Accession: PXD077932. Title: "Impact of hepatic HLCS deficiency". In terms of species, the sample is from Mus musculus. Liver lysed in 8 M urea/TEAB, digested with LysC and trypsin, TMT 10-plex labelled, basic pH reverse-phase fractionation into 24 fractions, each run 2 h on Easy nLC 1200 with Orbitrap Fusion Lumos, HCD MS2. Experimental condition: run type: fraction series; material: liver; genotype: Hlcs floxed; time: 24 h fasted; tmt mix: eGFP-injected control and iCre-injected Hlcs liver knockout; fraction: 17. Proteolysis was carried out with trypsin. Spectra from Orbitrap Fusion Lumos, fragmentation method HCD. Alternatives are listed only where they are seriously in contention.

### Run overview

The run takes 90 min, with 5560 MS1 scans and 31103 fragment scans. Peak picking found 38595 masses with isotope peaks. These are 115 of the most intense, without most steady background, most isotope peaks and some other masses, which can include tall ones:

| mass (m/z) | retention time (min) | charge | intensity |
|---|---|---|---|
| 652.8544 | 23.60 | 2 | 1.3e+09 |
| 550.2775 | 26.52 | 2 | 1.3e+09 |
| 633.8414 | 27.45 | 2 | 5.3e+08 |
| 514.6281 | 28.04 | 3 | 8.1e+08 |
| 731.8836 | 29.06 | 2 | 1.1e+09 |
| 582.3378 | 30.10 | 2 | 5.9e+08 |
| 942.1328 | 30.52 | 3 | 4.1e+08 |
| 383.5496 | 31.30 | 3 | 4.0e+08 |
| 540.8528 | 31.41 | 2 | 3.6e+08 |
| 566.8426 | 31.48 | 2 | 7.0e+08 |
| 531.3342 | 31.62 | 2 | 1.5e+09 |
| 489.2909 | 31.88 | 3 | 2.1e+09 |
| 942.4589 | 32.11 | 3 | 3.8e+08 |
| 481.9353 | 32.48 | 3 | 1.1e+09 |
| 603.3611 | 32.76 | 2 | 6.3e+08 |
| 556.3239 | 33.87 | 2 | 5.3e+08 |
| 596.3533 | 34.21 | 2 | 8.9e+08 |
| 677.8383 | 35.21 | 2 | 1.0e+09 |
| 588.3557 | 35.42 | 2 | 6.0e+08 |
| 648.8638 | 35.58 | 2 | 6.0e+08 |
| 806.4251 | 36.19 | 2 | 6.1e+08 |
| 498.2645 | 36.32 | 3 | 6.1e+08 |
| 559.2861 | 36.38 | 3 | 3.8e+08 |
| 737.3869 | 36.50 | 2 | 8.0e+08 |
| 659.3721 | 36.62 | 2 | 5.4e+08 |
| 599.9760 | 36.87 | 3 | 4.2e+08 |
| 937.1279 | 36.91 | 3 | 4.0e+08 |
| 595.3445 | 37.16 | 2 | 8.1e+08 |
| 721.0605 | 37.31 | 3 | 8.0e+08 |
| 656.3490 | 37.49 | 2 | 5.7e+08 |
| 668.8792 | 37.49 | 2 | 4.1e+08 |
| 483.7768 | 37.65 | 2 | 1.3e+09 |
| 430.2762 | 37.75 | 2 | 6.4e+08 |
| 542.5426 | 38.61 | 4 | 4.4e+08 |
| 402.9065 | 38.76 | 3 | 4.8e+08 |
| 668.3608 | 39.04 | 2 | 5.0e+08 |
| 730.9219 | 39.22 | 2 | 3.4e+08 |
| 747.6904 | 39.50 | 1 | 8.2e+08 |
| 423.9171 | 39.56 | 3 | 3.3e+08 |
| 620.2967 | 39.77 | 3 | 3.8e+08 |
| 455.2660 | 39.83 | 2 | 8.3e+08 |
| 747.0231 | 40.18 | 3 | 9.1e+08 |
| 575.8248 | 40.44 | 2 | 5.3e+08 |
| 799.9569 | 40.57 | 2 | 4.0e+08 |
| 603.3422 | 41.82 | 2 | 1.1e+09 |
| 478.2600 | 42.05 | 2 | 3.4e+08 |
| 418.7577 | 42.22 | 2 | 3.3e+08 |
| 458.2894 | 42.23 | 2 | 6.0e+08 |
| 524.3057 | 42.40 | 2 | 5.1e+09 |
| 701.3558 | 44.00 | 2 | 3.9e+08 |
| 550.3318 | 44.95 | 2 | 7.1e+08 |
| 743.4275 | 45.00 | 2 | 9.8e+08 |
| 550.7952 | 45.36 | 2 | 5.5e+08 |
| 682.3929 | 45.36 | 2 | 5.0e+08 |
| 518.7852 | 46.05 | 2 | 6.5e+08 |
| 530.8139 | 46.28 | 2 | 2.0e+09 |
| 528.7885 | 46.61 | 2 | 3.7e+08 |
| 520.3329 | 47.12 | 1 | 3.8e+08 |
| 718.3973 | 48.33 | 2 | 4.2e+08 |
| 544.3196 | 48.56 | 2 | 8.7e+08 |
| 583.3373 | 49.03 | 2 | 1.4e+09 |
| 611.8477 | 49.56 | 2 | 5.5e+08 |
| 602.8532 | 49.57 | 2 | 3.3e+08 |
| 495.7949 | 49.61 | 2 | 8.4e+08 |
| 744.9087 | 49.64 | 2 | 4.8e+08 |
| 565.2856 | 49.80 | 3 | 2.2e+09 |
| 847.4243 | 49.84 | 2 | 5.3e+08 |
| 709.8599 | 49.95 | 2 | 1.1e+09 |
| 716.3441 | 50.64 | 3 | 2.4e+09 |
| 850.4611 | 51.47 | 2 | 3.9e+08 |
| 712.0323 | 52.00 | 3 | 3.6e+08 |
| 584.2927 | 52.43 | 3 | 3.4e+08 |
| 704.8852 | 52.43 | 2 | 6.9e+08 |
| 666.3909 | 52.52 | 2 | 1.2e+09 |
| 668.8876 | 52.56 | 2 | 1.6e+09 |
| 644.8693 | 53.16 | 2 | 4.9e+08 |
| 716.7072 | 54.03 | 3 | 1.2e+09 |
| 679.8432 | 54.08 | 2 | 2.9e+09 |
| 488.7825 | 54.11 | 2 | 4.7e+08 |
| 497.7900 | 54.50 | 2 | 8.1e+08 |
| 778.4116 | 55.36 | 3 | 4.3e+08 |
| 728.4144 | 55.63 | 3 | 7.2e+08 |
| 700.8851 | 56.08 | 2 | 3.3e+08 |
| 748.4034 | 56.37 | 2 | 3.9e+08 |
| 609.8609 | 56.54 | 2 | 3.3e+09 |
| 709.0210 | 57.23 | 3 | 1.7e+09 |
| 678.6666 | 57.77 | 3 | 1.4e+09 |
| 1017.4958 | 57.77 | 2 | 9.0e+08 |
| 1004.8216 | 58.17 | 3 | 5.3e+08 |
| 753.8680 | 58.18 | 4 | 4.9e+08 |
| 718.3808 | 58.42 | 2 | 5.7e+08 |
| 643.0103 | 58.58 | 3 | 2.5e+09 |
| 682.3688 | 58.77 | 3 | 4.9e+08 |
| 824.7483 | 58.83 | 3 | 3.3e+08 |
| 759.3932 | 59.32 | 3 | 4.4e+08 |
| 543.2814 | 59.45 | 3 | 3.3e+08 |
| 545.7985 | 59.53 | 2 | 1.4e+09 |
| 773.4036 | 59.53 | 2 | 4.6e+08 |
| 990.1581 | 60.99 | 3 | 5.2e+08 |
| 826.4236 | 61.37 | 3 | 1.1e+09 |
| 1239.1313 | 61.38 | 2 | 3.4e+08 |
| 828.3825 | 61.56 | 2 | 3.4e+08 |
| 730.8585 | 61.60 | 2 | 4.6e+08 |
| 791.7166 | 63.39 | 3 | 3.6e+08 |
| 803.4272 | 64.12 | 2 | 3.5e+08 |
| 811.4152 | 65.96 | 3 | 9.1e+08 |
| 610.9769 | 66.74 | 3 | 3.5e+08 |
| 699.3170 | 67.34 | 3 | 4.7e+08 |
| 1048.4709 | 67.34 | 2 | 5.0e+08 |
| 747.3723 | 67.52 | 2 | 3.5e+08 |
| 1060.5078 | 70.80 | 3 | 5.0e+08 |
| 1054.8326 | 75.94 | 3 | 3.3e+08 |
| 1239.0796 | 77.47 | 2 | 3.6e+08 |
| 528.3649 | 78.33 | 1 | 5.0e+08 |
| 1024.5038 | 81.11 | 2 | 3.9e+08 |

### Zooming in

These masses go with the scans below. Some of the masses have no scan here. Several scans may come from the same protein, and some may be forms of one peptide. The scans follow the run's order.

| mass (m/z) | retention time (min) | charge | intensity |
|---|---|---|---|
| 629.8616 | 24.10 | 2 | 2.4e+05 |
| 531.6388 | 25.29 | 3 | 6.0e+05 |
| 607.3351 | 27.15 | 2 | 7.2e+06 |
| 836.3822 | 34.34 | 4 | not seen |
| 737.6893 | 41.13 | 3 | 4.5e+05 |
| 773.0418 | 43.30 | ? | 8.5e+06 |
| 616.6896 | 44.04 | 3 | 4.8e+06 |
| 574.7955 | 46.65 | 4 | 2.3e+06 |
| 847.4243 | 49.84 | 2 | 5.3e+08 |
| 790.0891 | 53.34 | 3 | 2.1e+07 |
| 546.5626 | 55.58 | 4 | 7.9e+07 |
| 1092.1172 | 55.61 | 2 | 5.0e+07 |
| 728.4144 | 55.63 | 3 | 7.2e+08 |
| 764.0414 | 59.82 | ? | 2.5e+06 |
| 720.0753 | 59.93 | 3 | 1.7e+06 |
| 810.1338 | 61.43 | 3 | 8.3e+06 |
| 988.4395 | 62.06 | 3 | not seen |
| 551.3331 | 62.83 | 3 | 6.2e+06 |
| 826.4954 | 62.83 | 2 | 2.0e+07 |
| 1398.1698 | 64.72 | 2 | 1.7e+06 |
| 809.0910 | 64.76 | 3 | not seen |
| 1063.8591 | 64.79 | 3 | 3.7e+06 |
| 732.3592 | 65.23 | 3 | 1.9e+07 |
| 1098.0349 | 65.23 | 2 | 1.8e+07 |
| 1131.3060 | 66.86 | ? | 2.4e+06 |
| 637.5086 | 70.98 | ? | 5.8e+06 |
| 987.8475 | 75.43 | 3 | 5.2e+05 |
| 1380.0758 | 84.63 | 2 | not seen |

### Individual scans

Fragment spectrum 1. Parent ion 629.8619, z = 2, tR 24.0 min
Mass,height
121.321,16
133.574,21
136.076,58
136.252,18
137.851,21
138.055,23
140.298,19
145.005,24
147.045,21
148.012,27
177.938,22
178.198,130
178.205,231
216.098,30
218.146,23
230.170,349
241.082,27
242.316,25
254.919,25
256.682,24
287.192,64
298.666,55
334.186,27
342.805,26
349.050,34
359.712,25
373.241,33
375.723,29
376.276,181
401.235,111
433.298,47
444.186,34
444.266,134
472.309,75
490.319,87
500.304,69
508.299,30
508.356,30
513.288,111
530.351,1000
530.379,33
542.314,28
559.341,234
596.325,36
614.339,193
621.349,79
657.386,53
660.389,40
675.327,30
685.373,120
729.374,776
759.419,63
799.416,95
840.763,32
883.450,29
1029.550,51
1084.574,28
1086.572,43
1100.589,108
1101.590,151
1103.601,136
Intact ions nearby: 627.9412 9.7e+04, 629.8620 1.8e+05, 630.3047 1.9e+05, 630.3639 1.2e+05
Fragment assignments:
m/z 376.28: y1 +K[TMT6plex]
m/z 433.30: y2 +G
m/z 530.35: y3 +P
m/z 759.42: y5 +ND
m/z 287.19: b1 +[TMT6plex]-G
m/z 401.24: b2 +N
m/z 500.30: b3 +V
m/z 729.37: b5 +ND
m/z 883.45: b7 +PG
m/z 373.24: a2
m/z 472.31: a3
m/z 621.35: parent-NH3^2
m/z 230.17: whole tag
Best hit: [TMT6plex]-GNVNDPGK[TMT6plex]
Match probability: 0.99

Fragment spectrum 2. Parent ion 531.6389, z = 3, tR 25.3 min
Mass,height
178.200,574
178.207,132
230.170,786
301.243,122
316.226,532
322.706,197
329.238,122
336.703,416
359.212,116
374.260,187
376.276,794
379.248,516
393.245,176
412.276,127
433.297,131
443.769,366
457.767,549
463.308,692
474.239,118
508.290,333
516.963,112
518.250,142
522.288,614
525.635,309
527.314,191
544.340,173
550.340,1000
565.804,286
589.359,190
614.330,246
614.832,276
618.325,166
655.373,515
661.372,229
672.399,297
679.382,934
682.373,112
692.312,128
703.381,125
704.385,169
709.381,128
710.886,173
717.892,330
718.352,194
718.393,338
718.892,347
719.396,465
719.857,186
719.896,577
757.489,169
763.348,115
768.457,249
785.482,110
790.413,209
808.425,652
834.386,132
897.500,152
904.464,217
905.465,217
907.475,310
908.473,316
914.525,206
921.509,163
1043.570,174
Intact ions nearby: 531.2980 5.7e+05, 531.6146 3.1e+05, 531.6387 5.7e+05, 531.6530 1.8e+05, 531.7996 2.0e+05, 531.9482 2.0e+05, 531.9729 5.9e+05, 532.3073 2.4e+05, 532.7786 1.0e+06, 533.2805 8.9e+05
Fragment assignments:
m/z 376.28: y1 +K[TMT6plex]
m/z 463.31: y2 +S
m/z 550.34: y3 +S
m/z 679.38: y4 +E
m/z 808.43: y5 +E
m/z 921.51: y6 +L
m/z 544.34: b3 +[TMT6plex]-RGT
m/z 672.40: b4 +Q
m/z 336.70: b4^2
m/z 785.48: b5 +L
m/z 393.25: b5^2
m/z 914.53: b6 +E
m/z 457.77: b6^2
m/z 1043.57: b7 +E
m/z 522.29: b7^2
m/z 565.80: b8^2 +S
m/z 661.37: y4-H2O
m/z 790.41: y5-H2O
m/z 527.31: b3-NH3
m/z 655.37: b4-NH3
m/z 768.46: b5-NH3
m/z 897.50: b6-NH3
m/z 757.49: a5
m/z 525.64: parent-H2O^3
m/z 230.17: whole tag
Best hit: [TMT6plex]-RGTQLEESSK[TMT6plex]
Match probability: 0.99

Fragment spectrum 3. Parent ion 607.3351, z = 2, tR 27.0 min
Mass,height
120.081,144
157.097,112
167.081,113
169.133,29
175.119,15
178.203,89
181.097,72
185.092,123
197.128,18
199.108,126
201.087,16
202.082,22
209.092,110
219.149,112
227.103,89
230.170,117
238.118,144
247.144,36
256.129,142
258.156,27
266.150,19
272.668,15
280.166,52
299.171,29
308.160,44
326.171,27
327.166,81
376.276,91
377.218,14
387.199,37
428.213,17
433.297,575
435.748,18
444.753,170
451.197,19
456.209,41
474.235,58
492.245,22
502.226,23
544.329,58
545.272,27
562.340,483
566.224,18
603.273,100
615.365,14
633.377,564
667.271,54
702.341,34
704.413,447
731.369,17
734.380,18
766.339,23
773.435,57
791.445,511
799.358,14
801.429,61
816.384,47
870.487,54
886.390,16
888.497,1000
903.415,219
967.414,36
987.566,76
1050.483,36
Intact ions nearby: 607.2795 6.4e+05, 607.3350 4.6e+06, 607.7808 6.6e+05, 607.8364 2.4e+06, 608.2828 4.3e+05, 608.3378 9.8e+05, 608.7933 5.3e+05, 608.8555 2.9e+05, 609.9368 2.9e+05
Fragment assignments:
m/z 376.28: y1 +K[TMT6plex]
m/z 433.30: y2 +G
m/z 562.34: y3 +E
m/z 633.38: y4 +A
m/z 704.41: y5 +A
m/z 791.45: y6 +S
m/z 888.50: y7 +P
m/z 444.75: y7^2
m/z 987.57: y8 +V
m/z 227.10: b2 +EP
m/z 326.17: b3 +V
m/z 544.33: y3-H2O
m/z 615.37: y4-H2O
m/z 773.44: y6-H2O
m/z 870.49: y7-H2O
m/z 435.75: y7-H2O^2
m/z 209.09: b2-H2O
m/z 308.16: b3-H2O
m/z 492.25: b5-H2O
m/z 199.11: a2
m/z 157.10: int. PS-CO
m/z 167.08: int. PS-H2O
m/z 169.13: int. PV-CO
m/z 185.09: int. PS
m/z 197.13: int. PV
m/z 201.09: int. AE
m/z 238.12: int. PSA-H2O
m/z 256.13: int. PSA
m/z 327.17: int. PSAA
m/z 456.21: int. PSAAE
m/z 230.17: whole tag
Best hit: EPVPSAAEGK[TMT6plex]
Match probability: 0.99

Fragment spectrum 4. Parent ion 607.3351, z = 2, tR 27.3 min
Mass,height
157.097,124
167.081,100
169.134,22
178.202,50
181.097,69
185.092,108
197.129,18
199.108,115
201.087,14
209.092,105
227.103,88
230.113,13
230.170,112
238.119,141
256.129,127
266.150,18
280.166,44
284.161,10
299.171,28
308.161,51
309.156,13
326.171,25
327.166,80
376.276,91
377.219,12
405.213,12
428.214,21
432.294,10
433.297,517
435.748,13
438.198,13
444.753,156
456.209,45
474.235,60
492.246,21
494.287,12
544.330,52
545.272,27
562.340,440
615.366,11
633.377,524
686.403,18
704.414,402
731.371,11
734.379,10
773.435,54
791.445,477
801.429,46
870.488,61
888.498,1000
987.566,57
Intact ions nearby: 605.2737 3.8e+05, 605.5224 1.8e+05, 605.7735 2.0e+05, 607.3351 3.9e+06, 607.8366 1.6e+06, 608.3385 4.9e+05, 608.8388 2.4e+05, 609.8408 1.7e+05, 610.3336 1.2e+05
The same precursor as scan 3 and at about the same time. The peaks in common include that scan's y2, y3, y4, y5, y6, y7, y7^2 and y8.
Fragment assignments:
m/z 376.28: y1 +K[TMT6plex]
m/z 433.30: y2 +G
m/z 562.34: y3 +E
m/z 633.38: y4 +A
m/z 704.41: y5 +A
m/z 791.45: y6 +S
m/z 888.50: y7 +P
m/z 444.75: y7^2
m/z 987.57: y8 +V
m/z 494.29: y8^2
m/z 227.10: b2 +EP
m/z 326.17: b3 +V
m/z 544.33: y3-H2O
m/z 615.37: y4-H2O
m/z 686.40: y5-H2O
m/z 773.44: y6-H2O
m/z 870.49: y7-H2O
m/z 435.75: y7-H2O^2
m/z 209.09: b2-H2O
m/z 308.16: b3-H2O
m/z 405.21: b4-H2O
m/z 492.25: b5-H2O
m/z 199.11: a2
m/z 157.10: int. PS-CO
m/z 167.08: int. PS-H2O
m/z 169.13: int. PV-CO
m/z 185.09: int. PS
m/z 197.13: int. PV
m/z 201.09: int. AE
m/z 230.11: int. SAA
m/z 238.12: int. PSA-H2O
m/z 256.13: int. PSA
m/z 266.15: int. VPS-H2O
m/z 284.16: int. VPS
m/z 327.17: int. PSAA
m/z 456.21: int. PSAAE
m/z 230.17: whole tag
Best hit: EPVPSAAEGK[TMT6plex]
Match probability: 0.99

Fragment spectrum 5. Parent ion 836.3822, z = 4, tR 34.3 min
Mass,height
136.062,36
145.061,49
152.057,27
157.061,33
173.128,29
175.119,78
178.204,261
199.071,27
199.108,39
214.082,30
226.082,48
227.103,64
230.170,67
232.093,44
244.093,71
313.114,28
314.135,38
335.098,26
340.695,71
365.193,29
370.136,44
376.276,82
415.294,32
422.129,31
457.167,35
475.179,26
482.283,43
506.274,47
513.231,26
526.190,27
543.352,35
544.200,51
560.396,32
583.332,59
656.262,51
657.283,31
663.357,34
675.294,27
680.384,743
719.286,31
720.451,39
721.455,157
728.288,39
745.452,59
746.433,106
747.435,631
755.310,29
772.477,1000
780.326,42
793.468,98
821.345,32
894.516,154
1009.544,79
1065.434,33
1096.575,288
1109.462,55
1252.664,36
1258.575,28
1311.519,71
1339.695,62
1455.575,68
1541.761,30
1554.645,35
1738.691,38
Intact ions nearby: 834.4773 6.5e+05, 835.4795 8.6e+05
Fragment assignments:
m/z 175.12: y1 +R
m/z 482.28: y4 +GHI
m/z 583.33: y5 +T
m/z 680.38: y6 +P
m/z 340.70: y6^2
m/z 793.47: y7 +L
m/z 894.52: y8 +T
m/z 1009.54: y9 +D
m/z 1096.58: y10 +S
m/z 1252.66: y12 +GV
m/z 1339.70: y13 +S
m/z 1541.76: y15 +SD
m/z 145.06: b2 +SG
m/z 232.09: b3 +S
m/z 780.33: b16^2
m/z 663.36: y6-NH3
m/z 214.08: b3-H2O
m/z 475.18: b6-H2O
m/z 675.29: b8-H2O
m/z 1065.43: b22-H2O^2
m/z 314.14: int. PES
m/z 506.27: int. PTGHI
Best hit: SGSSSSSIPESQSNHSNQSDSGVSDTLPTGHIR
Match probability: 0.90

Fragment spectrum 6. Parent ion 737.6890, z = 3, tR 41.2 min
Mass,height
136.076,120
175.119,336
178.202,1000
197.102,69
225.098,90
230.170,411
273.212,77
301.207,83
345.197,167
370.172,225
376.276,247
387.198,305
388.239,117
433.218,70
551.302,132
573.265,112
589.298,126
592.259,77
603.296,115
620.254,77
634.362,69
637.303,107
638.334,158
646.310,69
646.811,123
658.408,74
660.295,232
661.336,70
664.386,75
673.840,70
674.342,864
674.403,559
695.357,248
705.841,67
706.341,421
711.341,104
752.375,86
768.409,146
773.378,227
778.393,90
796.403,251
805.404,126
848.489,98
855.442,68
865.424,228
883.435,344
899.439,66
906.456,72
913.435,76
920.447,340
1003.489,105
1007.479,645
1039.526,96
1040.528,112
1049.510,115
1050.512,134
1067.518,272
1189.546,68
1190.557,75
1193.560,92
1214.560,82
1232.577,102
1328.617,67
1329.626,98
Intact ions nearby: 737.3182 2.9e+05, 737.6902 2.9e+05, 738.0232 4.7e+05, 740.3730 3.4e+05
Fragment assignments:
m/z 175.12: y1 +R
m/z 387.20: y3 +PD
m/z 573.27: y5 +GE
m/z 660.30: y6 +S
m/z 773.38: y7 +I
m/z 920.45: y8 +F
m/z 1007.48: y9 +S
m/z 1328.62: y12 +PSH
m/z 301.21: b1 +[TMT6plex]-A
m/z 388.24: b2 +S
m/z 551.30: b3 +Y
m/z 638.33: b4 +S
m/z 695.36: b5 +G
m/z 796.40: b6 +T
m/z 883.44: b7 +S
m/z 1067.52: b9 +PS
m/z 646.31: b11^2 +HS
m/z 370.17: y3-NH3
m/z 778.39: b6-H2O
m/z 865.42: b7-H2O
m/z 1049.51: b9-H2O
m/z 637.30: b11-H2O^2
m/z 273.21: a1
m/z 768.41: a6
m/z 855.44: a7
m/z 1039.53: a9
m/z 197.10: int. SH-CO
m/z 225.10: int. SH
m/z 136.08: Imm-Y
m/z 230.17: whole tag
m/z 1040.53: a9 iso1
m/z 1050.51: b9-H2O iso1
m/z 1329.63: y12 iso1
Best hit: [TMT6plex]-ASYSGTSPSHSFISGEPDR
Match probability: 0.99

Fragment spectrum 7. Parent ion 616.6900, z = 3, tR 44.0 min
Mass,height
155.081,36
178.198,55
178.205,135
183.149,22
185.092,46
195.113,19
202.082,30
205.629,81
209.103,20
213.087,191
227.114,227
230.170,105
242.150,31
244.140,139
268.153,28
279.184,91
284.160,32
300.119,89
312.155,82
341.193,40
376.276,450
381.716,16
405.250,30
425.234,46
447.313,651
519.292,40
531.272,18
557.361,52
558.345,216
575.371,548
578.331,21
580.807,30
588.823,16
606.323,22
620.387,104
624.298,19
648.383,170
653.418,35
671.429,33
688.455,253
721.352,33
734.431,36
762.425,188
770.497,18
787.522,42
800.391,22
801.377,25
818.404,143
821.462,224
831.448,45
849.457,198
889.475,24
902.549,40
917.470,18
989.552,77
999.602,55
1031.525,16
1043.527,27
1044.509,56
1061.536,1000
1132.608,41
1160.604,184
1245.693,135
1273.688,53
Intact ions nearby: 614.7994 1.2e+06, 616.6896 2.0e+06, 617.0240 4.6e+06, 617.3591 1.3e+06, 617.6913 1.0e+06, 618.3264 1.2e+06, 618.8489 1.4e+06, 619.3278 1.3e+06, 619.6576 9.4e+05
Fragment assignments:
m/z 376.28: y1 +K[TMT6plex]
m/z 447.31: y2 +A
m/z 575.37: y3 +Q
m/z 688.46: y4 +L
m/z 787.52: y5 +V
m/z 902.55: y6 +D
m/z 999.60: y7 +P
m/z 244.14: b2 +SR
m/z 341.19: b3 +P
m/z 268.15: b5^2 +PP
m/z 648.38: b6 +I
m/z 762.43: b7 +N
m/z 381.72: b7^2
m/z 849.46: b8 +S
m/z 425.23: b8^2
m/z 1061.54: b10 +PD
m/z 531.27: b10^2
m/z 1160.60: b11 +V
m/z 580.81: b11^2
m/z 1273.69: b12 +L
m/z 557.36: y3-H2O
m/z 558.35: y3-NH3
m/z 671.43: y4-NH3
m/z 770.50: y5-NH3
m/z 227.11: b2-NH3
m/z 831.45: b8-H2O
m/z 1043.53: b10-H2O
m/z 1044.51: b10-NH3
m/z 620.39: a6
m/z 734.43: a7
m/z 821.46: a8
m/z 1132.61: a11
m/z 1245.69: a12
m/z 185.09: int. SP
m/z 195.11: int. PP
m/z 202.08: int. NS
m/z 213.09: int. PD
m/z 242.15: int. LQ
m/z 300.12: int. SPD
m/z 312.16: int. PDV
m/z 405.25: int. PPPI
m/z 519.29: int. PPPIN
m/z 606.32: int. PPPINS
m/z 624.30: int. PINSPD
m/z 230.17: whole tag
Best hit: SRPPPINSPDVLQAK[TMT6plex]
Match probability: 0.99

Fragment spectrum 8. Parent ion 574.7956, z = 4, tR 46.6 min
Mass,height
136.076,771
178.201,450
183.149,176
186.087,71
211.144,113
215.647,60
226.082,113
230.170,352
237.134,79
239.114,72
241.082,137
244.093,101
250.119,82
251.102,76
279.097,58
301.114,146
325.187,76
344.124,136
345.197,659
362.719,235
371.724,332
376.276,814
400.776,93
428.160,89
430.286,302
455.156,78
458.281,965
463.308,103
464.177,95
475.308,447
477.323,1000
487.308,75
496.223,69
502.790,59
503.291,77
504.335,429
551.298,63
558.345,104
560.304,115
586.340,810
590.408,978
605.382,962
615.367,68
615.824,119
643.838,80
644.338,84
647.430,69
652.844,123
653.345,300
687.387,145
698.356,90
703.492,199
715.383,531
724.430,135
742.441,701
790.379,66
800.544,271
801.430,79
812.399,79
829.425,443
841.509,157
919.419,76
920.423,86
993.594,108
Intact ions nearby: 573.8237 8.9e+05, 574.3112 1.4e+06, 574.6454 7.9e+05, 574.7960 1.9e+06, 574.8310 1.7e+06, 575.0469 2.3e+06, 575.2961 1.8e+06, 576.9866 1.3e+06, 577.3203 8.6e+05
Fragment assignments:
m/z 376.28: y1 +K[TMT6plex]
m/z 504.34: y2 +Q
m/z 605.38: y3 +T
m/z 742.44: y4 +H
m/z 371.72: y4^2
m/z 841.51: y5 +V
m/z 502.79: y6^2 +Y
m/z 560.30: y7^2 +D
m/z 652.84: y9^2 +GQ
m/z 345.20: b1 +[TMT6plex]-D
m/z 458.28: b2 +I
m/z 586.34: b3 +Q
m/z 715.38: b4 +E
m/z 829.43: b5 +N
m/z 487.31: y2-NH3
m/z 724.43: y4-H2O
m/z 362.72: y4-H2O^2
m/z 551.30: y7-H2O^2
m/z 615.82: y8-NH3^2
m/z 643.84: y9-H2O^2
m/z 698.36: b4-NH3
m/z 812.40: b5-NH3
m/z 430.29: a2
m/z 558.35: a3
m/z 687.39: a4
m/z 801.43: a5
m/z 186.09: int. GQ
m/z 226.08: int. EN-H2O
m/z 237.13: int. VH
m/z 239.11: int. HT
m/z 244.09: int. EN
m/z 251.10: int. DY-CO
m/z 279.10: int. DY
m/z 301.11: int. GQD
m/z 464.18: int. ENYG
m/z 136.08: Imm-Y
m/z 230.17: whole tag
m/z 644.34: y9-H2O^2 iso1
Best hit: [TMT6plex]-DIQENYGQDYVHTQK[TMT6plex]
Match probability: 0.99

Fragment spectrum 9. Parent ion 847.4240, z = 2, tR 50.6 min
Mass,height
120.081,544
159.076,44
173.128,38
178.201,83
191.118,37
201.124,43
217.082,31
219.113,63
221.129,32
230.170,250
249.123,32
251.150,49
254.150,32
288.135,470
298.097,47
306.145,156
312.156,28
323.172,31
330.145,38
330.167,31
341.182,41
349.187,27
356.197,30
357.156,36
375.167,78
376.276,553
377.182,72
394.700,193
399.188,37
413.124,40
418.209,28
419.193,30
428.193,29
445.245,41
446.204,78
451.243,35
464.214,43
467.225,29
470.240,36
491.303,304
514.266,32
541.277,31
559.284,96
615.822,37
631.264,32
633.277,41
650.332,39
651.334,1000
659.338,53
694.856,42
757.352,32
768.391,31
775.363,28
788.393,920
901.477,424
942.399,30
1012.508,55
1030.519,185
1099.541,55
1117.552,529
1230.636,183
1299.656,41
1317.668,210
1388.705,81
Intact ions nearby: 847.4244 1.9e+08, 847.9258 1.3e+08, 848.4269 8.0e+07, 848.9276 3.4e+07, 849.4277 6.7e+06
Fragment assignments: none
Best hit: no reliable match

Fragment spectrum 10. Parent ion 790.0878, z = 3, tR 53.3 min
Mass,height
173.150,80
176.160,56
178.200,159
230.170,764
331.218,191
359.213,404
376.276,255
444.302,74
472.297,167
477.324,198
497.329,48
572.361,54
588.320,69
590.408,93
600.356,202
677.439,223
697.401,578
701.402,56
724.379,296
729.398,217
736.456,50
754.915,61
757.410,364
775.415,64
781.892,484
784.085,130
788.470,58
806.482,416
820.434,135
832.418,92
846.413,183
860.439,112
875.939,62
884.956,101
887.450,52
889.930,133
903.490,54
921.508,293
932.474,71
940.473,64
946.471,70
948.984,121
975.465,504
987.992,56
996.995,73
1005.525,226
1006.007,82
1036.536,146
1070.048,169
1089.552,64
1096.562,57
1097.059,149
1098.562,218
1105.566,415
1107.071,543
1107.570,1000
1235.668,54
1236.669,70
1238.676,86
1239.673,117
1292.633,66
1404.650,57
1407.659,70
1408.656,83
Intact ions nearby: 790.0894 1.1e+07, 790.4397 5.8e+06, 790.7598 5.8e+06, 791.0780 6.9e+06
Fragment assignments:
m/z 376.28: y1 +K[TMT6plex]
m/z 477.32: y2 +T
m/z 590.41: y3 +L
m/z 677.44: y4 +S
m/z 806.48: y5 +E
m/z 921.51: y6 +D
m/z 1036.54: y7 +D
m/z 697.40: y8^2 +K[TMT6plex]
m/z 754.92: y9^2 +D
m/z 820.43: y10^2 +M
m/z 884.96: y11^2 +E
m/z 948.98: y12^2 +Q
m/z 1005.53: y13^2 +L
m/z 359.21: b1 +[TMT6plex]-E
m/z 472.30: b2 +L
m/z 600.36: b3 +Q
m/z 729.40: b4 +E
m/z 860.44: b5 +M
m/z 975.47: b6 +D
m/z 724.38: b8^2 +K[TMT6plex]D
m/z 781.89: b9^2 +D
m/z 846.41: b10^2 +E
m/z 889.93: b11^2 +S
m/z 946.47: b12^2 +L
m/z 997.00: b13^2 +T
m/z 788.47: y5-H2O
m/z 940.47: y12-NH3^2
m/z 987.99: b13-H2O^2
m/z 331.22: a1
m/z 444.30: a2
m/z 572.36: a3
m/z 701.40: a4
m/z 784.09: parent-H2O^3
m/z 588.32: int. DK[TMT6plex]D
m/z 230.17: whole tag
Best hit: [TMT6plex]-ELQEMDK[TMT6plex]DDESLTK[TMT6plex]
Match probability: 0.99

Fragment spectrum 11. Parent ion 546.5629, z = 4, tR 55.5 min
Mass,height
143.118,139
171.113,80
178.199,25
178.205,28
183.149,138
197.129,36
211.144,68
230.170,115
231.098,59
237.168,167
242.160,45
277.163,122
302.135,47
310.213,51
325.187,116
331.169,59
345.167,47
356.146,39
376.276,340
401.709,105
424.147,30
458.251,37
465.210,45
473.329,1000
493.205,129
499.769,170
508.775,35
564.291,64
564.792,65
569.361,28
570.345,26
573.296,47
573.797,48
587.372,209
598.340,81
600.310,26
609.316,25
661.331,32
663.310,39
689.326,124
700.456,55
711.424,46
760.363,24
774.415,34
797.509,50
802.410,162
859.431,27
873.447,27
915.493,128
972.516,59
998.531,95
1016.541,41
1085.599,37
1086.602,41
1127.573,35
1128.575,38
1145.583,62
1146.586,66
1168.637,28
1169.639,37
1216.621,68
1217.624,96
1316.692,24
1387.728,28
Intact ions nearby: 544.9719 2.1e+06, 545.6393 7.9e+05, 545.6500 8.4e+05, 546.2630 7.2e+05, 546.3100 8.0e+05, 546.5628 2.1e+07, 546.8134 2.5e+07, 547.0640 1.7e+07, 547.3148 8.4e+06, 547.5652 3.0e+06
Fragment assignments:
m/z 376.28: y1 +K[TMT6plex]
m/z 473.33: y2 +P
m/z 237.17: y2^2
m/z 587.37: y3 +N
m/z 700.46: y4 +L
m/z 797.51: y5 +P
m/z 171.11: b2 +VA
m/z 663.31: b6
m/z 760.36: b7 +P
m/z 859.43: b8 +V
m/z 972.52: b9 +L
m/z 1085.60: b10 +L
m/z 569.36: y3-H2O
m/z 570.35: y3-NH3
m/z 1168.64: b11-H2O
m/z 143.12: a2
m/z 183.15: int. PL-CO
m/z 197.13: int. PV
m/z 211.14: int. PL
m/z 231.10: int. TE
m/z 302.14: int. TEA
m/z 310.21: int. PVL
m/z 325.19: int. PLN
m/z 356.15: int. PEE
m/z 493.21: int. PEEH
m/z 689.33: int. PEEHPV
m/z 230.17: whole tag
m/z 1086.60: b10 iso1
m/z 1169.64: b11-H2O iso1
Best hit: VAPEEHPVLLTEAPLNPK[TMT6plex]
Match probability: 0.99

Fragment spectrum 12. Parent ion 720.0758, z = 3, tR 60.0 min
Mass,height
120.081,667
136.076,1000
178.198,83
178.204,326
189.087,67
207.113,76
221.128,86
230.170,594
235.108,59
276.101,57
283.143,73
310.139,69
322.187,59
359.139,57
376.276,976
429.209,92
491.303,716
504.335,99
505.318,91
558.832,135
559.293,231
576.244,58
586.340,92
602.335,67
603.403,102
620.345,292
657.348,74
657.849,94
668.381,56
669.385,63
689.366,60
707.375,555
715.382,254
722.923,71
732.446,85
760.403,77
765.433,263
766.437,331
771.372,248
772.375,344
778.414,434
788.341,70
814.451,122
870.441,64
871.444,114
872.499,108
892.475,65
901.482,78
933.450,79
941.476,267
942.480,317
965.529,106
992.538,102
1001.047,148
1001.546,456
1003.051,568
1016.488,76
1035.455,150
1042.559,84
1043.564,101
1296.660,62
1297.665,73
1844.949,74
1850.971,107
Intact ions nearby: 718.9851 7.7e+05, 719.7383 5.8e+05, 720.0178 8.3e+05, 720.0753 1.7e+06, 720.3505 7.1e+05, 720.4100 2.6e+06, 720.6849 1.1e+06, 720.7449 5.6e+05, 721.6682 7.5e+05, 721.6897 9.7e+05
Fragment assignments:
m/z 376.28: y1 +K[TMT6plex]
m/z 504.34: y2 +Q
m/z 603.40: y3 +V
m/z 732.45: y4 +E
m/z 558.83: y7^2 +RDI
m/z 586.34: b4
m/z 715.38: b5 +E
m/z 814.45: b6 +V
m/z 1042.56: b8 +LD
m/z 657.35: b10^2 +RD
m/z 778.41: b12^2 +IE
m/z 1296.66: b10-NH3
m/z 230.17: whole tag
m/z 657.85: b10^2 iso1
m/z 1043.56: b8 iso1
m/z 1297.67: b10-NH3 iso1
Best hit: [TMT6plex]-GEGIEVLDRDIEVQK[TMT6plex]
Match probability: 0.99
Likely interfering peptide: [TMT6plex]-DVDPDVAYSSIPYEK[TMT6plex] (3+, m/z 719.38): y2 505.32, b3 559.29, y3 668.38, y4 765.43, b5 771.37, b6 870.44, b7 941.48

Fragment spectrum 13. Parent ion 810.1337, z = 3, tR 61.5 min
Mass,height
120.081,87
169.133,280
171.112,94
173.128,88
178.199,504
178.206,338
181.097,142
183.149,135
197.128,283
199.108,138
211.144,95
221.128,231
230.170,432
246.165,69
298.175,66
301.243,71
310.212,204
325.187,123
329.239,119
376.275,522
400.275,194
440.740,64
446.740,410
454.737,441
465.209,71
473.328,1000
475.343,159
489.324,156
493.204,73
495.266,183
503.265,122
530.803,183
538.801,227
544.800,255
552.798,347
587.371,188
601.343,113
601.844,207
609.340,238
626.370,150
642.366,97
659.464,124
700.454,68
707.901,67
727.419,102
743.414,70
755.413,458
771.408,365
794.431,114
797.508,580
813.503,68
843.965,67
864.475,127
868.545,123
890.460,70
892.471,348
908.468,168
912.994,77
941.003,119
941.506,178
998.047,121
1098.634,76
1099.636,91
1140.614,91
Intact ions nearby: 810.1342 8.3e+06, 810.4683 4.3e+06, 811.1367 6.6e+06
Fragment assignments:
m/z 376.28: y1 +K[TMT6plex]
m/z 473.33: y2 +P
m/z 587.37: y3 +N
m/z 700.45: y4 +L
m/z 797.51: y5 +P
m/z 868.55: y6 +A
m/z 1098.63: y8 +TE
m/z 329.24: b1 +[TMT6plex]-V
m/z 400.28: b2 +A
m/z 626.37: b4 +PE
m/z 755.41: b5 +E
m/z 908.47: b6 +H[Oxidation]
m/z 454.74: b6^2
m/z 503.27: b7^2 +P
m/z 552.80: b8^2 +V
m/z 609.34: b9^2 +L
m/z 890.46: b6-H2O
m/z 301.24: a1
m/z 727.42: a5
m/z 310.21: int. PVL
m/z 325.19: int. PLN
m/z 230.17: whole tag
m/z 1099.64: y8 iso1
Best hit: [TMT6plex]-VAPEEH[Oxidation]PVLLTEAPLNPK[TMT6plex]
Match probability: 0.40
Runners-up: [TMT6plex]-VAP[Oxidation]EEHPVLLTEAPLNPK[TMT6plex] [0.25]; [TMT6plex]-VAPEEHP[Oxidation]VLLTEAPLNPK[TMT6plex] [0.05]
These differ only in where the modification sits.

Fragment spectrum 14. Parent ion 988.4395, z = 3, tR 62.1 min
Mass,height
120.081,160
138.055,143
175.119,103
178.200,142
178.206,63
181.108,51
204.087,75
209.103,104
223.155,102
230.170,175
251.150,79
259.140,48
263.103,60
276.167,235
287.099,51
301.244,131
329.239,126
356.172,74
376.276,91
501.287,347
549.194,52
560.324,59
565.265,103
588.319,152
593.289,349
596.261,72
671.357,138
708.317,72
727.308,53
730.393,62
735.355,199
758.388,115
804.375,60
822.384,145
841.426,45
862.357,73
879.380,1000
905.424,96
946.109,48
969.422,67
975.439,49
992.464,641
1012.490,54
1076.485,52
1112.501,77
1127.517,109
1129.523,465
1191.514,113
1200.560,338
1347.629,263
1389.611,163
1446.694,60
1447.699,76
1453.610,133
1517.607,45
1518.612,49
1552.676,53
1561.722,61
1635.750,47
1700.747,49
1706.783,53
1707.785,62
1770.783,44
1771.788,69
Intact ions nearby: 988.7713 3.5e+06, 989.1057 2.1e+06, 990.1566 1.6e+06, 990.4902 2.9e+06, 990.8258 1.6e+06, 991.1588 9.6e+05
Fragment assignments:
m/z 175.12: y1 +R
m/z 276.17: y2 +T
m/z 593.29: y5 +TSE
m/z 708.32: y6 +D
m/z 879.38: y8 +GN
m/z 992.46: y9 +I
m/z 1129.52: y10 +H
m/z 565.27: y10^2
m/z 1200.56: y11 +A
m/z 1347.63: y12 +F
m/z 1446.69: y13 +V
m/z 1561.72: y14 +D
m/z 329.24: b1 +[TMT6plex]-V
m/z 501.29: b3 +GD
m/z 588.32: b4 +S
m/z 735.36: b5 +M[Oxidation]
m/z 822.38: b6 +S
m/z 969.42: b7 +M[Oxidation]
m/z 1517.61: b12
m/z 259.14: y2-NH3
m/z 862.36: y8-NH3
m/z 975.44: y9-NH3
m/z 1112.50: y10-NH3
m/z 671.36: b5-CH4SO
m/z 758.39: b6-CH4SO
m/z 804.38: b6-H2O
m/z 905.42: b7-CH4SO
m/z 1076.49: b9-CH4SO
m/z 1191.51: b10-CH4SO
m/z 1453.61: b12-CH4SO
m/z 1552.68: b13-CH4SO
m/z 1770.78: b15-CH4SO
m/z 301.24: a1
m/z 560.32: a4
m/z 181.11: int. AH-CO
m/z 209.10: int. AH
m/z 223.16: int. HI-CO
m/z 251.15: int. HI
m/z 263.10: int. DF
m/z 287.10: int. GND
m/z 356.17: int. FAH
m/z 120.08: Imm-F
m/z 230.17: whole tag
m/z 1447.70: y13 iso1
m/z 1518.61: b12 iso1
m/z 1771.79: b15-CH4SO iso1
Best hit: [TMT6plex]-VGDSM[Oxidation]SM[Oxidation]GNDFDVFAHIGNDTSETR
Match probability: 0.99

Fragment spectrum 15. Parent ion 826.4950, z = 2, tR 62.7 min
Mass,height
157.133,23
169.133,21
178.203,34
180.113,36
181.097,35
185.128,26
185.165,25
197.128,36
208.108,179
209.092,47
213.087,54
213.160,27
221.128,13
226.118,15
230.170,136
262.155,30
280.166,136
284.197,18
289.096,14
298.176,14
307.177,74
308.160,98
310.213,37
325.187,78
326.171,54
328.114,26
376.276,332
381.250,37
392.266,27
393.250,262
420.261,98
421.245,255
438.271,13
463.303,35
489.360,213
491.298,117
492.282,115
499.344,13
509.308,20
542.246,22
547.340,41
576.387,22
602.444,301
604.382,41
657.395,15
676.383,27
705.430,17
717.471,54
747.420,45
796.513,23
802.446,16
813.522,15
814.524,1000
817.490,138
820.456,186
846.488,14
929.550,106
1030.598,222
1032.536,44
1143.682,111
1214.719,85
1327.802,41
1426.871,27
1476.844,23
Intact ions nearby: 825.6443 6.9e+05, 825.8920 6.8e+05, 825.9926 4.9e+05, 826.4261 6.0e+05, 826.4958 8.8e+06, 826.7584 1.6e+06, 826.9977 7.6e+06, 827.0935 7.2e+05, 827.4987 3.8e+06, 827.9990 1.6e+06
Fragment assignments:
m/z 376.28: y1 +K[TMT6plex]
m/z 489.36: y2 +I
m/z 602.44: y3 +I
m/z 717.47: y4 +D
m/z 814.52: y5 +P
m/z 929.55: y6 +D
m/z 1030.60: y7 +T
m/z 1143.68: y8 +I
m/z 1214.72: y9 +A
m/z 1327.80: y10 +L
m/z 1426.87: y11 +V
m/z 226.12: b2 +QP
m/z 325.19: b3 +V
m/z 438.27: b4 +L
m/z 509.31: b5 +A
m/z 796.51: y5-H2O
m/z 208.11: b2-H2O
m/z 209.09: b2-NH3
m/z 307.18: b3-H2O
m/z 308.16: b3-NH3
m/z 420.26: b4-H2O
m/z 421.25: b4-NH3
m/z 491.30: b5-H2O
m/z 492.28: b5-NH3
m/z 604.38: b6-H2O
m/z 705.43: b7-H2O
m/z 820.46: b8-H2O
m/z 1032.54: b10-H2O
m/z 817.49: parent-H2O^2
m/z 157.13: int. LA-CO
m/z 169.13: int. PV-CO
m/z 185.13: int. LA
m/z 185.17: int. VL-CO
m/z 197.13: int. PV
m/z 213.09: int. DP
m/z 213.16: int. VL
m/z 284.20: int. VLA
m/z 310.21: int. PVL
m/z 326.17: int. PDI
m/z 328.11: int. DPD
m/z 381.25: int. PVLA
m/z 230.17: whole tag
Best hit: QPVLAITDPDIIK[TMT6plex]
Match probability: 0.99

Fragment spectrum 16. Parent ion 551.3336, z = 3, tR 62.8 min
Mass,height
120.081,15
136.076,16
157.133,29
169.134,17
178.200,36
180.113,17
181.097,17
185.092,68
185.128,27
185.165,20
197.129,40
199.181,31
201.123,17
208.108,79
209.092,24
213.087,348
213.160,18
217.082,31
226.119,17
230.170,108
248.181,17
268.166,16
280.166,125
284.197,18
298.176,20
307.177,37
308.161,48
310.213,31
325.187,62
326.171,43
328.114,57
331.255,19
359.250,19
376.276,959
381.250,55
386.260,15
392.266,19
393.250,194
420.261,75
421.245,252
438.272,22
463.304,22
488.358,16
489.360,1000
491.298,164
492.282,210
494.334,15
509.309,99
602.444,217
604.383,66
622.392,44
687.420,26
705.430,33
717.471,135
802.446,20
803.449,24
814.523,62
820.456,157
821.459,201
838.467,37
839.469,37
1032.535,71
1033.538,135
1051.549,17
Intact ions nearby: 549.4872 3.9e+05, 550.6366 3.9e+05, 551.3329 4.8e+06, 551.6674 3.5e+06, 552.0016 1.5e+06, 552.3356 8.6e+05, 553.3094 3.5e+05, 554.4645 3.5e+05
Same neutral mass as scan 15, at another charge and at about the same time. Shared peaks include that scan's b3, b4, b5, y1, y2, y3, y4 and y5.
Fragment assignments:
m/z 376.28: y1 +K[TMT6plex]
m/z 489.36: y2 +I
m/z 602.44: y3 +I
m/z 717.47: y4 +D
m/z 814.52: y5 +P
m/z 226.12: b2 +QP
m/z 325.19: b3 +V
m/z 438.27: b4 +L
m/z 509.31: b5 +A
m/z 622.39: b6 +I
m/z 838.47: b8 +TD
m/z 359.25: y1-NH3
m/z 208.11: b2-H2O
m/z 209.09: b2-NH3
m/z 307.18: b3-H2O
m/z 308.16: b3-NH3
m/z 420.26: b4-H2O
m/z 421.25: b4-NH3
m/z 491.30: b5-H2O
m/z 492.28: b5-NH3
m/z 604.38: b6-H2O
m/z 705.43: b7-H2O
m/z 820.46: b8-H2O
m/z 1032.54: b10-H2O
m/z 157.13: int. LA-CO
m/z 169.13: int. PV-CO
m/z 185.09: int. DP-CO
m/z 185.13: int. LA
m/z 185.17: int. VL-CO
m/z 197.13: int. PV
m/z 213.09: int. DP
m/z 213.16: int. VL
m/z 217.08: int. TD
m/z 284.20: int. VLA
m/z 310.21: int. PVL
m/z 326.17: int. PDI
m/z 328.11: int. DPD
m/z 381.25: int. PVLA
m/z 494.33: int. PVLAI
m/z 230.17: whole tag
m/z 839.47: b8 iso1
Best hit: QPVLAITDPDIIK[TMT6plex]
Match probability: 0.99

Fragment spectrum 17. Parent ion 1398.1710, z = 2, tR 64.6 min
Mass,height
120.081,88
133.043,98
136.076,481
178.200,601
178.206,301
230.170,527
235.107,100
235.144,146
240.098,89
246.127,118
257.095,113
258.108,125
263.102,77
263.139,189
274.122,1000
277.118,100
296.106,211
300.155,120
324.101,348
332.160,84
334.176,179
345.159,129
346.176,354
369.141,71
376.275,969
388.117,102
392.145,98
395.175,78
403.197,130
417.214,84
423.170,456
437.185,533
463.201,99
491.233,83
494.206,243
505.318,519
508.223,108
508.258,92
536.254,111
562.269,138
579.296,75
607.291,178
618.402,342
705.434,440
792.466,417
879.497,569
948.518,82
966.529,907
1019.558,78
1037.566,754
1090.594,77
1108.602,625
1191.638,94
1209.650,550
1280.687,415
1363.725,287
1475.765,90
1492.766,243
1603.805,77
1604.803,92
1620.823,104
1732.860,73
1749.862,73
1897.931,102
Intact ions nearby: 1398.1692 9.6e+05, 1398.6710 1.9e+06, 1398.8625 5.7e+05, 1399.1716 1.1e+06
Fragment assignments:
m/z 376.28: y1 +K[TMT6plex]
m/z 505.32: y2 +E
m/z 618.40: y3 +L
m/z 705.43: y4 +S
m/z 792.47: y5 +S
m/z 879.50: y6 +S
m/z 966.53: y7 +S
m/z 1037.57: y8 +A
m/z 1108.60: y9 +A
m/z 1209.65: y10 +T
m/z 1280.69: y11 +A
m/z 274.12: b2 +LC[Carbamidomethyl]
m/z 437.19: b3 +Y
m/z 536.25: b4 +V
m/z 607.29: b5 +A
m/z 948.52: y7-H2O
m/z 1019.56: y8-H2O
m/z 1090.59: y9-H2O
m/z 1191.64: y10-H2O
m/z 1363.73: y12-CH4SO
m/z 1492.77: y13-CH4SO
m/z 1620.82: y14-CH4SO
m/z 1749.86: y15-CH4SO
m/z 246.13: a2
m/z 508.26: a4
m/z 579.30: a5
m/z 235.11: int. DF-CO
m/z 235.14: int. YV-CO
m/z 240.10: int. EQ-H2O
m/z 258.11: int. EQ
m/z 263.10: int. DF
m/z 263.14: int. YV
m/z 277.12: int. FE
m/z 296.11: int. C[Carbamidomethyl]Y-CO
m/z 300.16: int. ALD
m/z 324.10: int. C[Carbamidomethyl]Y
m/z 334.18: int. YVA
m/z 392.15: int. DFE
m/z 423.17: int. C[Carbamidomethyl]YV
m/z 494.21: int. C[Carbamidomethyl]YVA
m/z 120.08: Imm-F
m/z 133.04: Imm-C(cam)
m/z 136.08: Imm-Y
m/z 230.17: whole tag
Best hit: LC[Carbamidomethyl]YVALDFEQEM[Oxidation]ATAASSSSLEK[TMT6plex]
Match probability: 0.99

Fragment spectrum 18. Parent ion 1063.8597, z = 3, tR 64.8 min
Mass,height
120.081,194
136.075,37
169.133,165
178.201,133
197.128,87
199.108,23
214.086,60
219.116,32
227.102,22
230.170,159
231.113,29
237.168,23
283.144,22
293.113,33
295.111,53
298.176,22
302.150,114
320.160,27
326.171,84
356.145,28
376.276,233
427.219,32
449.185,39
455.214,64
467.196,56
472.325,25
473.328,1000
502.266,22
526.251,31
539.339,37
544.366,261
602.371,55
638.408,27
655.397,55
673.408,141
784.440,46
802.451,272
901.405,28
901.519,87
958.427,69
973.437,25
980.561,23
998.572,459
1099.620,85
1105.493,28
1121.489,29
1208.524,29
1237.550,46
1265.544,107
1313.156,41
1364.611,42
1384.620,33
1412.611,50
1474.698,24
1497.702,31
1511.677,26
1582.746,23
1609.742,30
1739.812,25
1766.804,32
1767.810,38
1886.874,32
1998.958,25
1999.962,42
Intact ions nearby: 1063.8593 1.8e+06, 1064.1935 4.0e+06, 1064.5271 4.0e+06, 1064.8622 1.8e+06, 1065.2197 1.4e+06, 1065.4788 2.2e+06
Fragment assignments:
m/z 376.28: y1 +K[TMT6plex]
m/z 473.33: y2 +P
m/z 237.17: y2^2
m/z 544.37: y3 +A
m/z 673.41: y4 +E
m/z 802.45: y5 +E
m/z 901.52: y6 +V
m/z 998.57: y7 +P
m/z 1099.62: y8 +T
m/z 320.16: b3 +ATF
m/z 467.20: b4 +M[Oxidation]
m/z 655.40: y4-H2O
m/z 784.44: y5-H2O
m/z 980.56: y7-H2O
m/z 302.15: b3-H2O
m/z 449.19: b4-H2O
m/z 502.27: b5-CH4SO
m/z 1474.70: b14-CH4SO
m/z 1766.80: b16-CH4SO
m/z 169.13: int. PV-CO
m/z 197.13: int. PV
m/z 199.11: int. TP
m/z 227.10: int. PE
m/z 293.11: int. EY
m/z 295.11: int. FM[Oxidation]
m/z 298.18: int. TPV
m/z 326.17: int. PVE
m/z 356.15: int. PEE
m/z 427.22: int. TPVE
m/z 455.21: int. PVEE
m/z 526.25: int. PVEEA
m/z 120.08: Imm-F
m/z 136.08: Imm-Y
m/z 230.17: whole tag
m/z 1767.81: b16-CH4SO iso1
Best hit: ATFM[Oxidation]VGSYGPRPEEYEFLTPVEEAPK[TMT6plex]
Match probability: 0.90

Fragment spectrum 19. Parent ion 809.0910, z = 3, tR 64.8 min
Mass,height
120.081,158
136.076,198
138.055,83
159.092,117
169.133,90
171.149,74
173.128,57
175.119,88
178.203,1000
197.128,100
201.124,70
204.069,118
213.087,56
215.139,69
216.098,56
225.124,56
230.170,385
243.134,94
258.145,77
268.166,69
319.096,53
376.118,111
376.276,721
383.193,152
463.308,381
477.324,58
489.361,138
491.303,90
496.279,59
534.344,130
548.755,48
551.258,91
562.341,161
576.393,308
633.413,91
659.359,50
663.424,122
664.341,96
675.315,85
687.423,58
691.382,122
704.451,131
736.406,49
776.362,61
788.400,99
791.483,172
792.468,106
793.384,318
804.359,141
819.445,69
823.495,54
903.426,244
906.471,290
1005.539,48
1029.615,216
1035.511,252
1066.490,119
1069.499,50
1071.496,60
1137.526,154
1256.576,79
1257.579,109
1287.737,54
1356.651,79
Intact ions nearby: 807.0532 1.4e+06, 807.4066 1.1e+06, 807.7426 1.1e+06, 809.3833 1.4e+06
Fragment assignments: none
Best hit: no confident match

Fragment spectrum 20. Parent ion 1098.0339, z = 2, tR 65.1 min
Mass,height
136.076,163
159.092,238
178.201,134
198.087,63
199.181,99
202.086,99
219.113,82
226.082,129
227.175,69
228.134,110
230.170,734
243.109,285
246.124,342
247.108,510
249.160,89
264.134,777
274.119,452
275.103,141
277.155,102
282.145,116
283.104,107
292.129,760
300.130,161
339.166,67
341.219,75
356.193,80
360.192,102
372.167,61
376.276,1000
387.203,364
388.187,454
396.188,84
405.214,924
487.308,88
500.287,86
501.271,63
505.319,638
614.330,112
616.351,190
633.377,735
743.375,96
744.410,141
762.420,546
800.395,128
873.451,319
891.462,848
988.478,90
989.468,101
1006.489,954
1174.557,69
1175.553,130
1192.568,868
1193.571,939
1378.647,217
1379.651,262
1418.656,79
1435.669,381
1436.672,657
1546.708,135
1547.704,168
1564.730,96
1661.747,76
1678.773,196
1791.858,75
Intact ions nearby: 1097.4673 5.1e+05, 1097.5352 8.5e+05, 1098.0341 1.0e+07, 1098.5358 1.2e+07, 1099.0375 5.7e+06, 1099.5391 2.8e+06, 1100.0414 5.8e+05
Fragment assignments:
m/z 376.28: y1 +K[TMT6plex]
m/z 505.32: y2 +E
m/z 633.38: y3 +Q
m/z 762.42: y4 +E
m/z 891.46: y5 +E
m/z 1006.49: y6 +D
m/z 1192.57: y7 +W
m/z 1378.65: y8 +W
m/z 1435.67: y9 +G
m/z 292.13: b2 +QY
m/z 405.21: b3 +L
m/z 487.31: y2-H2O
m/z 616.35: y3-NH3
m/z 744.41: y4-H2O
m/z 873.45: y5-H2O
m/z 988.48: y6-H2O
m/z 989.47: y6-NH3
m/z 1174.56: y7-H2O
m/z 1175.55: y7-NH3
m/z 1546.71: y10-NH3
m/z 274.12: b2-H2O
m/z 275.10: b2-NH3
m/z 387.20: b3-H2O
m/z 388.19: b3-NH3
m/z 500.29: b4-H2O
m/z 501.27: b4-NH3
m/z 614.33: b5-H2O
m/z 743.38: b6-NH3
m/z 800.40: b7-NH3
m/z 264.13: a2
m/z 199.18: int. LL-CO
m/z 227.18: int. LL
m/z 228.13: int. LN
m/z 243.11: int. NQ
m/z 249.16: int. YL-CO
m/z 277.16: int. YL
m/z 300.13: int. NQG
m/z 341.22: int. LLN
m/z 356.19: int. LNQ
m/z 372.17: int. QGW
m/z 136.08: Imm-Y
m/z 159.09: Imm-W
m/z 230.17: whole tag
m/z 1193.57: y7 iso1
m/z 1379.65: y8 iso1
m/z 1436.67: y9 iso1
m/z 1547.70: y10-NH3 iso1
Best hit: QYLLNQGWWDEEQEK[TMT6plex]
Match probability: 0.99

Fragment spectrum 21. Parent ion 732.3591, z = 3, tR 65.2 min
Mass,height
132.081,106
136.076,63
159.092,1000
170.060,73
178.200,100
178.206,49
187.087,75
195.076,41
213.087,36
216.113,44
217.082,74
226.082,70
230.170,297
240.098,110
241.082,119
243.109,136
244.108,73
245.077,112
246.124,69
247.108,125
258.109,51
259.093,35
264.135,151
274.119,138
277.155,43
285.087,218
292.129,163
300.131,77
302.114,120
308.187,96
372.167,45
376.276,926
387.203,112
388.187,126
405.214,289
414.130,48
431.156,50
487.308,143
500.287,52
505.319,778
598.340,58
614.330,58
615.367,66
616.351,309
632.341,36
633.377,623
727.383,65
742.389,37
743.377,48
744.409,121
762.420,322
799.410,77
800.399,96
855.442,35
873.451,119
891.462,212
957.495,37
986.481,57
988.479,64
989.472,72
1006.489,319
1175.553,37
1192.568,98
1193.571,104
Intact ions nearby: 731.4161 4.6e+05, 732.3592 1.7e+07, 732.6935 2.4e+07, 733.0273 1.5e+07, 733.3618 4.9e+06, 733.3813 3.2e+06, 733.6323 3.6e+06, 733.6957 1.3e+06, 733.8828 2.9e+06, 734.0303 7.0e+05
Same neutral mass as scan 20, in a different charge state and at about the same time. Recurring here: scan 20's b3, y1, y2, y3, y4, y5, y6 and y7.
Fragment assignments:
m/z 376.28: y1 +K[TMT6plex]
m/z 505.32: y2 +E
m/z 633.38: y3 +Q
m/z 762.42: y4 +E
m/z 891.46: y5 +E
m/z 1006.49: y6 +D
m/z 1192.57: y7 +W
m/z 292.13: b2 +QY
m/z 405.21: b3 +L
m/z 632.34: b5 +LN
m/z 487.31: y2-H2O
m/z 615.37: y3-H2O
m/z 616.35: y3-NH3
m/z 308.19: y3-H2O^2
m/z 744.41: y4-H2O
m/z 873.45: y5-H2O
m/z 988.48: y6-H2O
m/z 989.47: y6-NH3
m/z 1175.55: y7-NH3
m/z 274.12: b2-H2O
m/z 387.20: b3-H2O
m/z 388.19: b3-NH3
m/z 500.29: b4-H2O
m/z 614.33: b5-H2O
m/z 742.39: b6-H2O
m/z 743.38: b6-NH3
m/z 799.41: b7-H2O
m/z 800.40: b7-NH3
m/z 986.48: b8-NH3
m/z 264.14: a2
m/z 216.11: int. GW-CO
m/z 217.08: int. DE-CO
m/z 240.10: int. EQ-H2O
m/z 241.08: int. EE-H2O
m/z 243.11: int. NQ
m/z 244.11: int. GW
m/z 245.08: int. DE
m/z 258.11: int. EQ
m/z 259.09: int. EE
m/z 277.16: int. YL
m/z 300.13: int. NQG
m/z 302.11: int. WD
m/z 372.17: int. QGW
m/z 431.16: int. WDE
m/z 136.08: Imm-Y
m/z 159.09: Imm-W
m/z 230.17: whole tag
m/z 1193.57: y7 iso1
Best hit: QYLLNQGWWDEEQEK[TMT6plex]
Match probability: 0.99

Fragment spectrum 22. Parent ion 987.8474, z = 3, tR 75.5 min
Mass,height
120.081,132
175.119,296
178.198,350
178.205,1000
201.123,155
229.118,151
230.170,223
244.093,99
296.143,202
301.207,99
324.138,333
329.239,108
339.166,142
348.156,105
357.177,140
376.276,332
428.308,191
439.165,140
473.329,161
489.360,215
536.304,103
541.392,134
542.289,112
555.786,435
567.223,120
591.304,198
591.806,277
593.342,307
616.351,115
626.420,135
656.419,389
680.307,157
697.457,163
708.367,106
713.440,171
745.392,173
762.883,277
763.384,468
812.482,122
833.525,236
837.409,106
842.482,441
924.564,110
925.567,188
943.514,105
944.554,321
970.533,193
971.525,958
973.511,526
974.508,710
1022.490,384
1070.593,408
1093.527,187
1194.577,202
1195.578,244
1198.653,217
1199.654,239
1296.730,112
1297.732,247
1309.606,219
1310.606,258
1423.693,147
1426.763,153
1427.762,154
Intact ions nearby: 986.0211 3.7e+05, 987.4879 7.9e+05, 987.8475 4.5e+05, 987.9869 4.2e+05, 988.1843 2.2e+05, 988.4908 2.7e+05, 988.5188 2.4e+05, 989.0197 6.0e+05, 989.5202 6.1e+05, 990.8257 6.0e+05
Fragment assignments:
m/z 175.12: y1 +R
m/z 593.34: y5
m/z 708.37: y6 +D
m/z 837.41: y7 +E
m/z 1022.49: y9 +GQ
m/z 1093.53: y10 +A
m/z 1194.58: y11 +T
m/z 1309.61: y12 +D
m/z 329.24: b1 +[TMT6plex]-V
m/z 428.31: b2 +V
m/z 541.39: b3 +L
m/z 656.42: b4 +D
m/z 713.44: b5 +G
m/z 842.48: b6 +E
m/z 971.53: b7 +E
m/z 1070.59: b8 +V
m/z 1198.65: b9 +Q
m/z 1426.76: b11 +ID
m/z 339.17: int. EVQ-H2O
m/z 357.18: int. EVQ
m/z 230.17: whole tag
m/z 1195.58: y11 iso1
m/z 1199.65: b9 iso1
m/z 1310.61: y12 iso1
m/z 1427.76: b11 iso1
Best hit: [TMT6plex]-VVLDGEEVQIDILDTAGQEDYAAIR
Match probability: 0.99

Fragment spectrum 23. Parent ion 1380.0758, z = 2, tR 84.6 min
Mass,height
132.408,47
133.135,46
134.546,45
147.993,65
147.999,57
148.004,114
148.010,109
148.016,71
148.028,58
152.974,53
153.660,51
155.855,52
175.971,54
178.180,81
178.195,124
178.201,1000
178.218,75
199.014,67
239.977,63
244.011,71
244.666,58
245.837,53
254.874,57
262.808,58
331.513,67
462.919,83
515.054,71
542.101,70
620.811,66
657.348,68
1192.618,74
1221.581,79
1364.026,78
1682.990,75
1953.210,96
Fragment assignments: none
Best hit: unassigned

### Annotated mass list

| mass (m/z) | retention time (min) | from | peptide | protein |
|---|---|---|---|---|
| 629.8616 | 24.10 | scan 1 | [TMT6plex]-GNVNDPGK[TMT6plex] | Bckdha |
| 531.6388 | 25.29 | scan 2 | [TMT6plex]-RGTQLEESSK[TMT6plex] | Raph1 |
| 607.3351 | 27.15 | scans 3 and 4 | EPVPSAAEGK[TMT6plex] | Cavin2 |
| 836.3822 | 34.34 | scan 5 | SGSSSSSIPESQSNHSNQSDSGVSDTLPTGHIR | Raph1 |
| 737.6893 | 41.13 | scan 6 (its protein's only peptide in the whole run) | [TMT6plex]-ASYSGTSPSHSFISGEPDR | Phldb2 (rests on one peptide) |
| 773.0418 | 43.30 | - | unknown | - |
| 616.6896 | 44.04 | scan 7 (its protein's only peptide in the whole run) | SRPPPINSPDVLQAK[TMT6plex] | Parp3 (rests on one peptide) |
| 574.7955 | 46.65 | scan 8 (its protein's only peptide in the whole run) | [TMT6plex]-DIQENYGQDYVHTQK[TMT6plex] | Hsd17b2 (rests on one peptide) |
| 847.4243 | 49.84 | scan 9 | unknown | - |
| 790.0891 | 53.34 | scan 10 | [TMT6plex]-ELQEMDK[TMT6plex]DDESLTK[TMT6plex] | Arhgdib |
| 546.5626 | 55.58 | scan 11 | VAPEEHPVLLTEAPLNPK[TMT6plex] | Actg1 (or a close relative) |
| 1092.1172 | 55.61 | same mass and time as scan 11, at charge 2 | VAPEEHPVLLTEAPLNPK[TMT6plex] | Actg1 (or a close relative) |
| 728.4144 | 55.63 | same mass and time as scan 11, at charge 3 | VAPEEHPVLLTEAPLNPK[TMT6plex] | Actg1 (or a close relative) |
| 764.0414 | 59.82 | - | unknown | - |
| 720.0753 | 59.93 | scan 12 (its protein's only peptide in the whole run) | [TMT6plex]-GEGIEVLDRDIEVQK[TMT6plex] | Ppfibp1 (rests on one peptide) |
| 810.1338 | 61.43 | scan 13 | [TMT6plex]-VAPEEH[Oxidation]PVLLTEAPLNPK[TMT6plex] (only a guess) | Actg1 (or a close relative), if the peptide is right |
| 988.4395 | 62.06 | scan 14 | [TMT6plex]-VGDSM[Oxidation]SM[Oxidation]GNDFDVFAHIGNDTSETR | Tgm2 |
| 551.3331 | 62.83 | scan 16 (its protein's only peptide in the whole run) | QPVLAITDPDIIK[TMT6plex] | Cyp3a13 (rests on one peptide) |
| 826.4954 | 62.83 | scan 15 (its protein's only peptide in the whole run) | QPVLAITDPDIIK[TMT6plex] | Cyp3a13 (rests on one peptide) |
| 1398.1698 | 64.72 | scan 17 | LC[Carbamidomethyl]YVALDFEQEM[Oxidation]ATAASSSSLEK[TMT6plex] | Actg1 (or a close relative) |
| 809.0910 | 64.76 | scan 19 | unknown | - |
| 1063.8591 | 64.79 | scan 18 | ATFM[Oxidation]VGSYGPRPEEYEFLTPVEEAPK[TMT6plex] | Arhgdib |
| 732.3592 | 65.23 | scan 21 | QYLLNQGWWDEEQEK[TMT6plex] | Bckdha |
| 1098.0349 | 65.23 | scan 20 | QYLLNQGWWDEEQEK[TMT6plex] | Bckdha |
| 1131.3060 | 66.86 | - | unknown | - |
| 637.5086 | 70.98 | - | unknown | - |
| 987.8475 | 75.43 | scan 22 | [TMT6plex]-VVLDGEEVQIDILDTAGQEDYAAIR | Rala (or a close relative) |
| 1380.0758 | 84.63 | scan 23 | unknown | - |

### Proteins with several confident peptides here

- Scans 1, 20 and 21: 2 peptides of 2-oxoisovalerate dehydrogenase subunit alpha, mitochondrial (Bckdha, P50136). These scans cover residues 177-184 and 363-377 of its 442 residues.
- Scans 2 and 5: 2 peptides of Ras association (RalGDS/AF-6) and pleckstrin homology domains 1 (Raph1, F2Z3U3). These scans cover residues 537-569 and 584-593 of its 1266 residues.
- Scans 10 and 18: 2 peptides of Rho GDP-dissociation inhibitor 2 (Arhgdib, Q61599). These scans cover residues 33-46 and 138-163 of its 200 residues.
- Scans 11 and 17: 2 peptides of Actin, cytoplasmic 2 (Actg1, P63260). These scans cover residues 96-113 and 216-238 of its 375 residues. Each could also come from a close relative. Scan 13 may belong here too.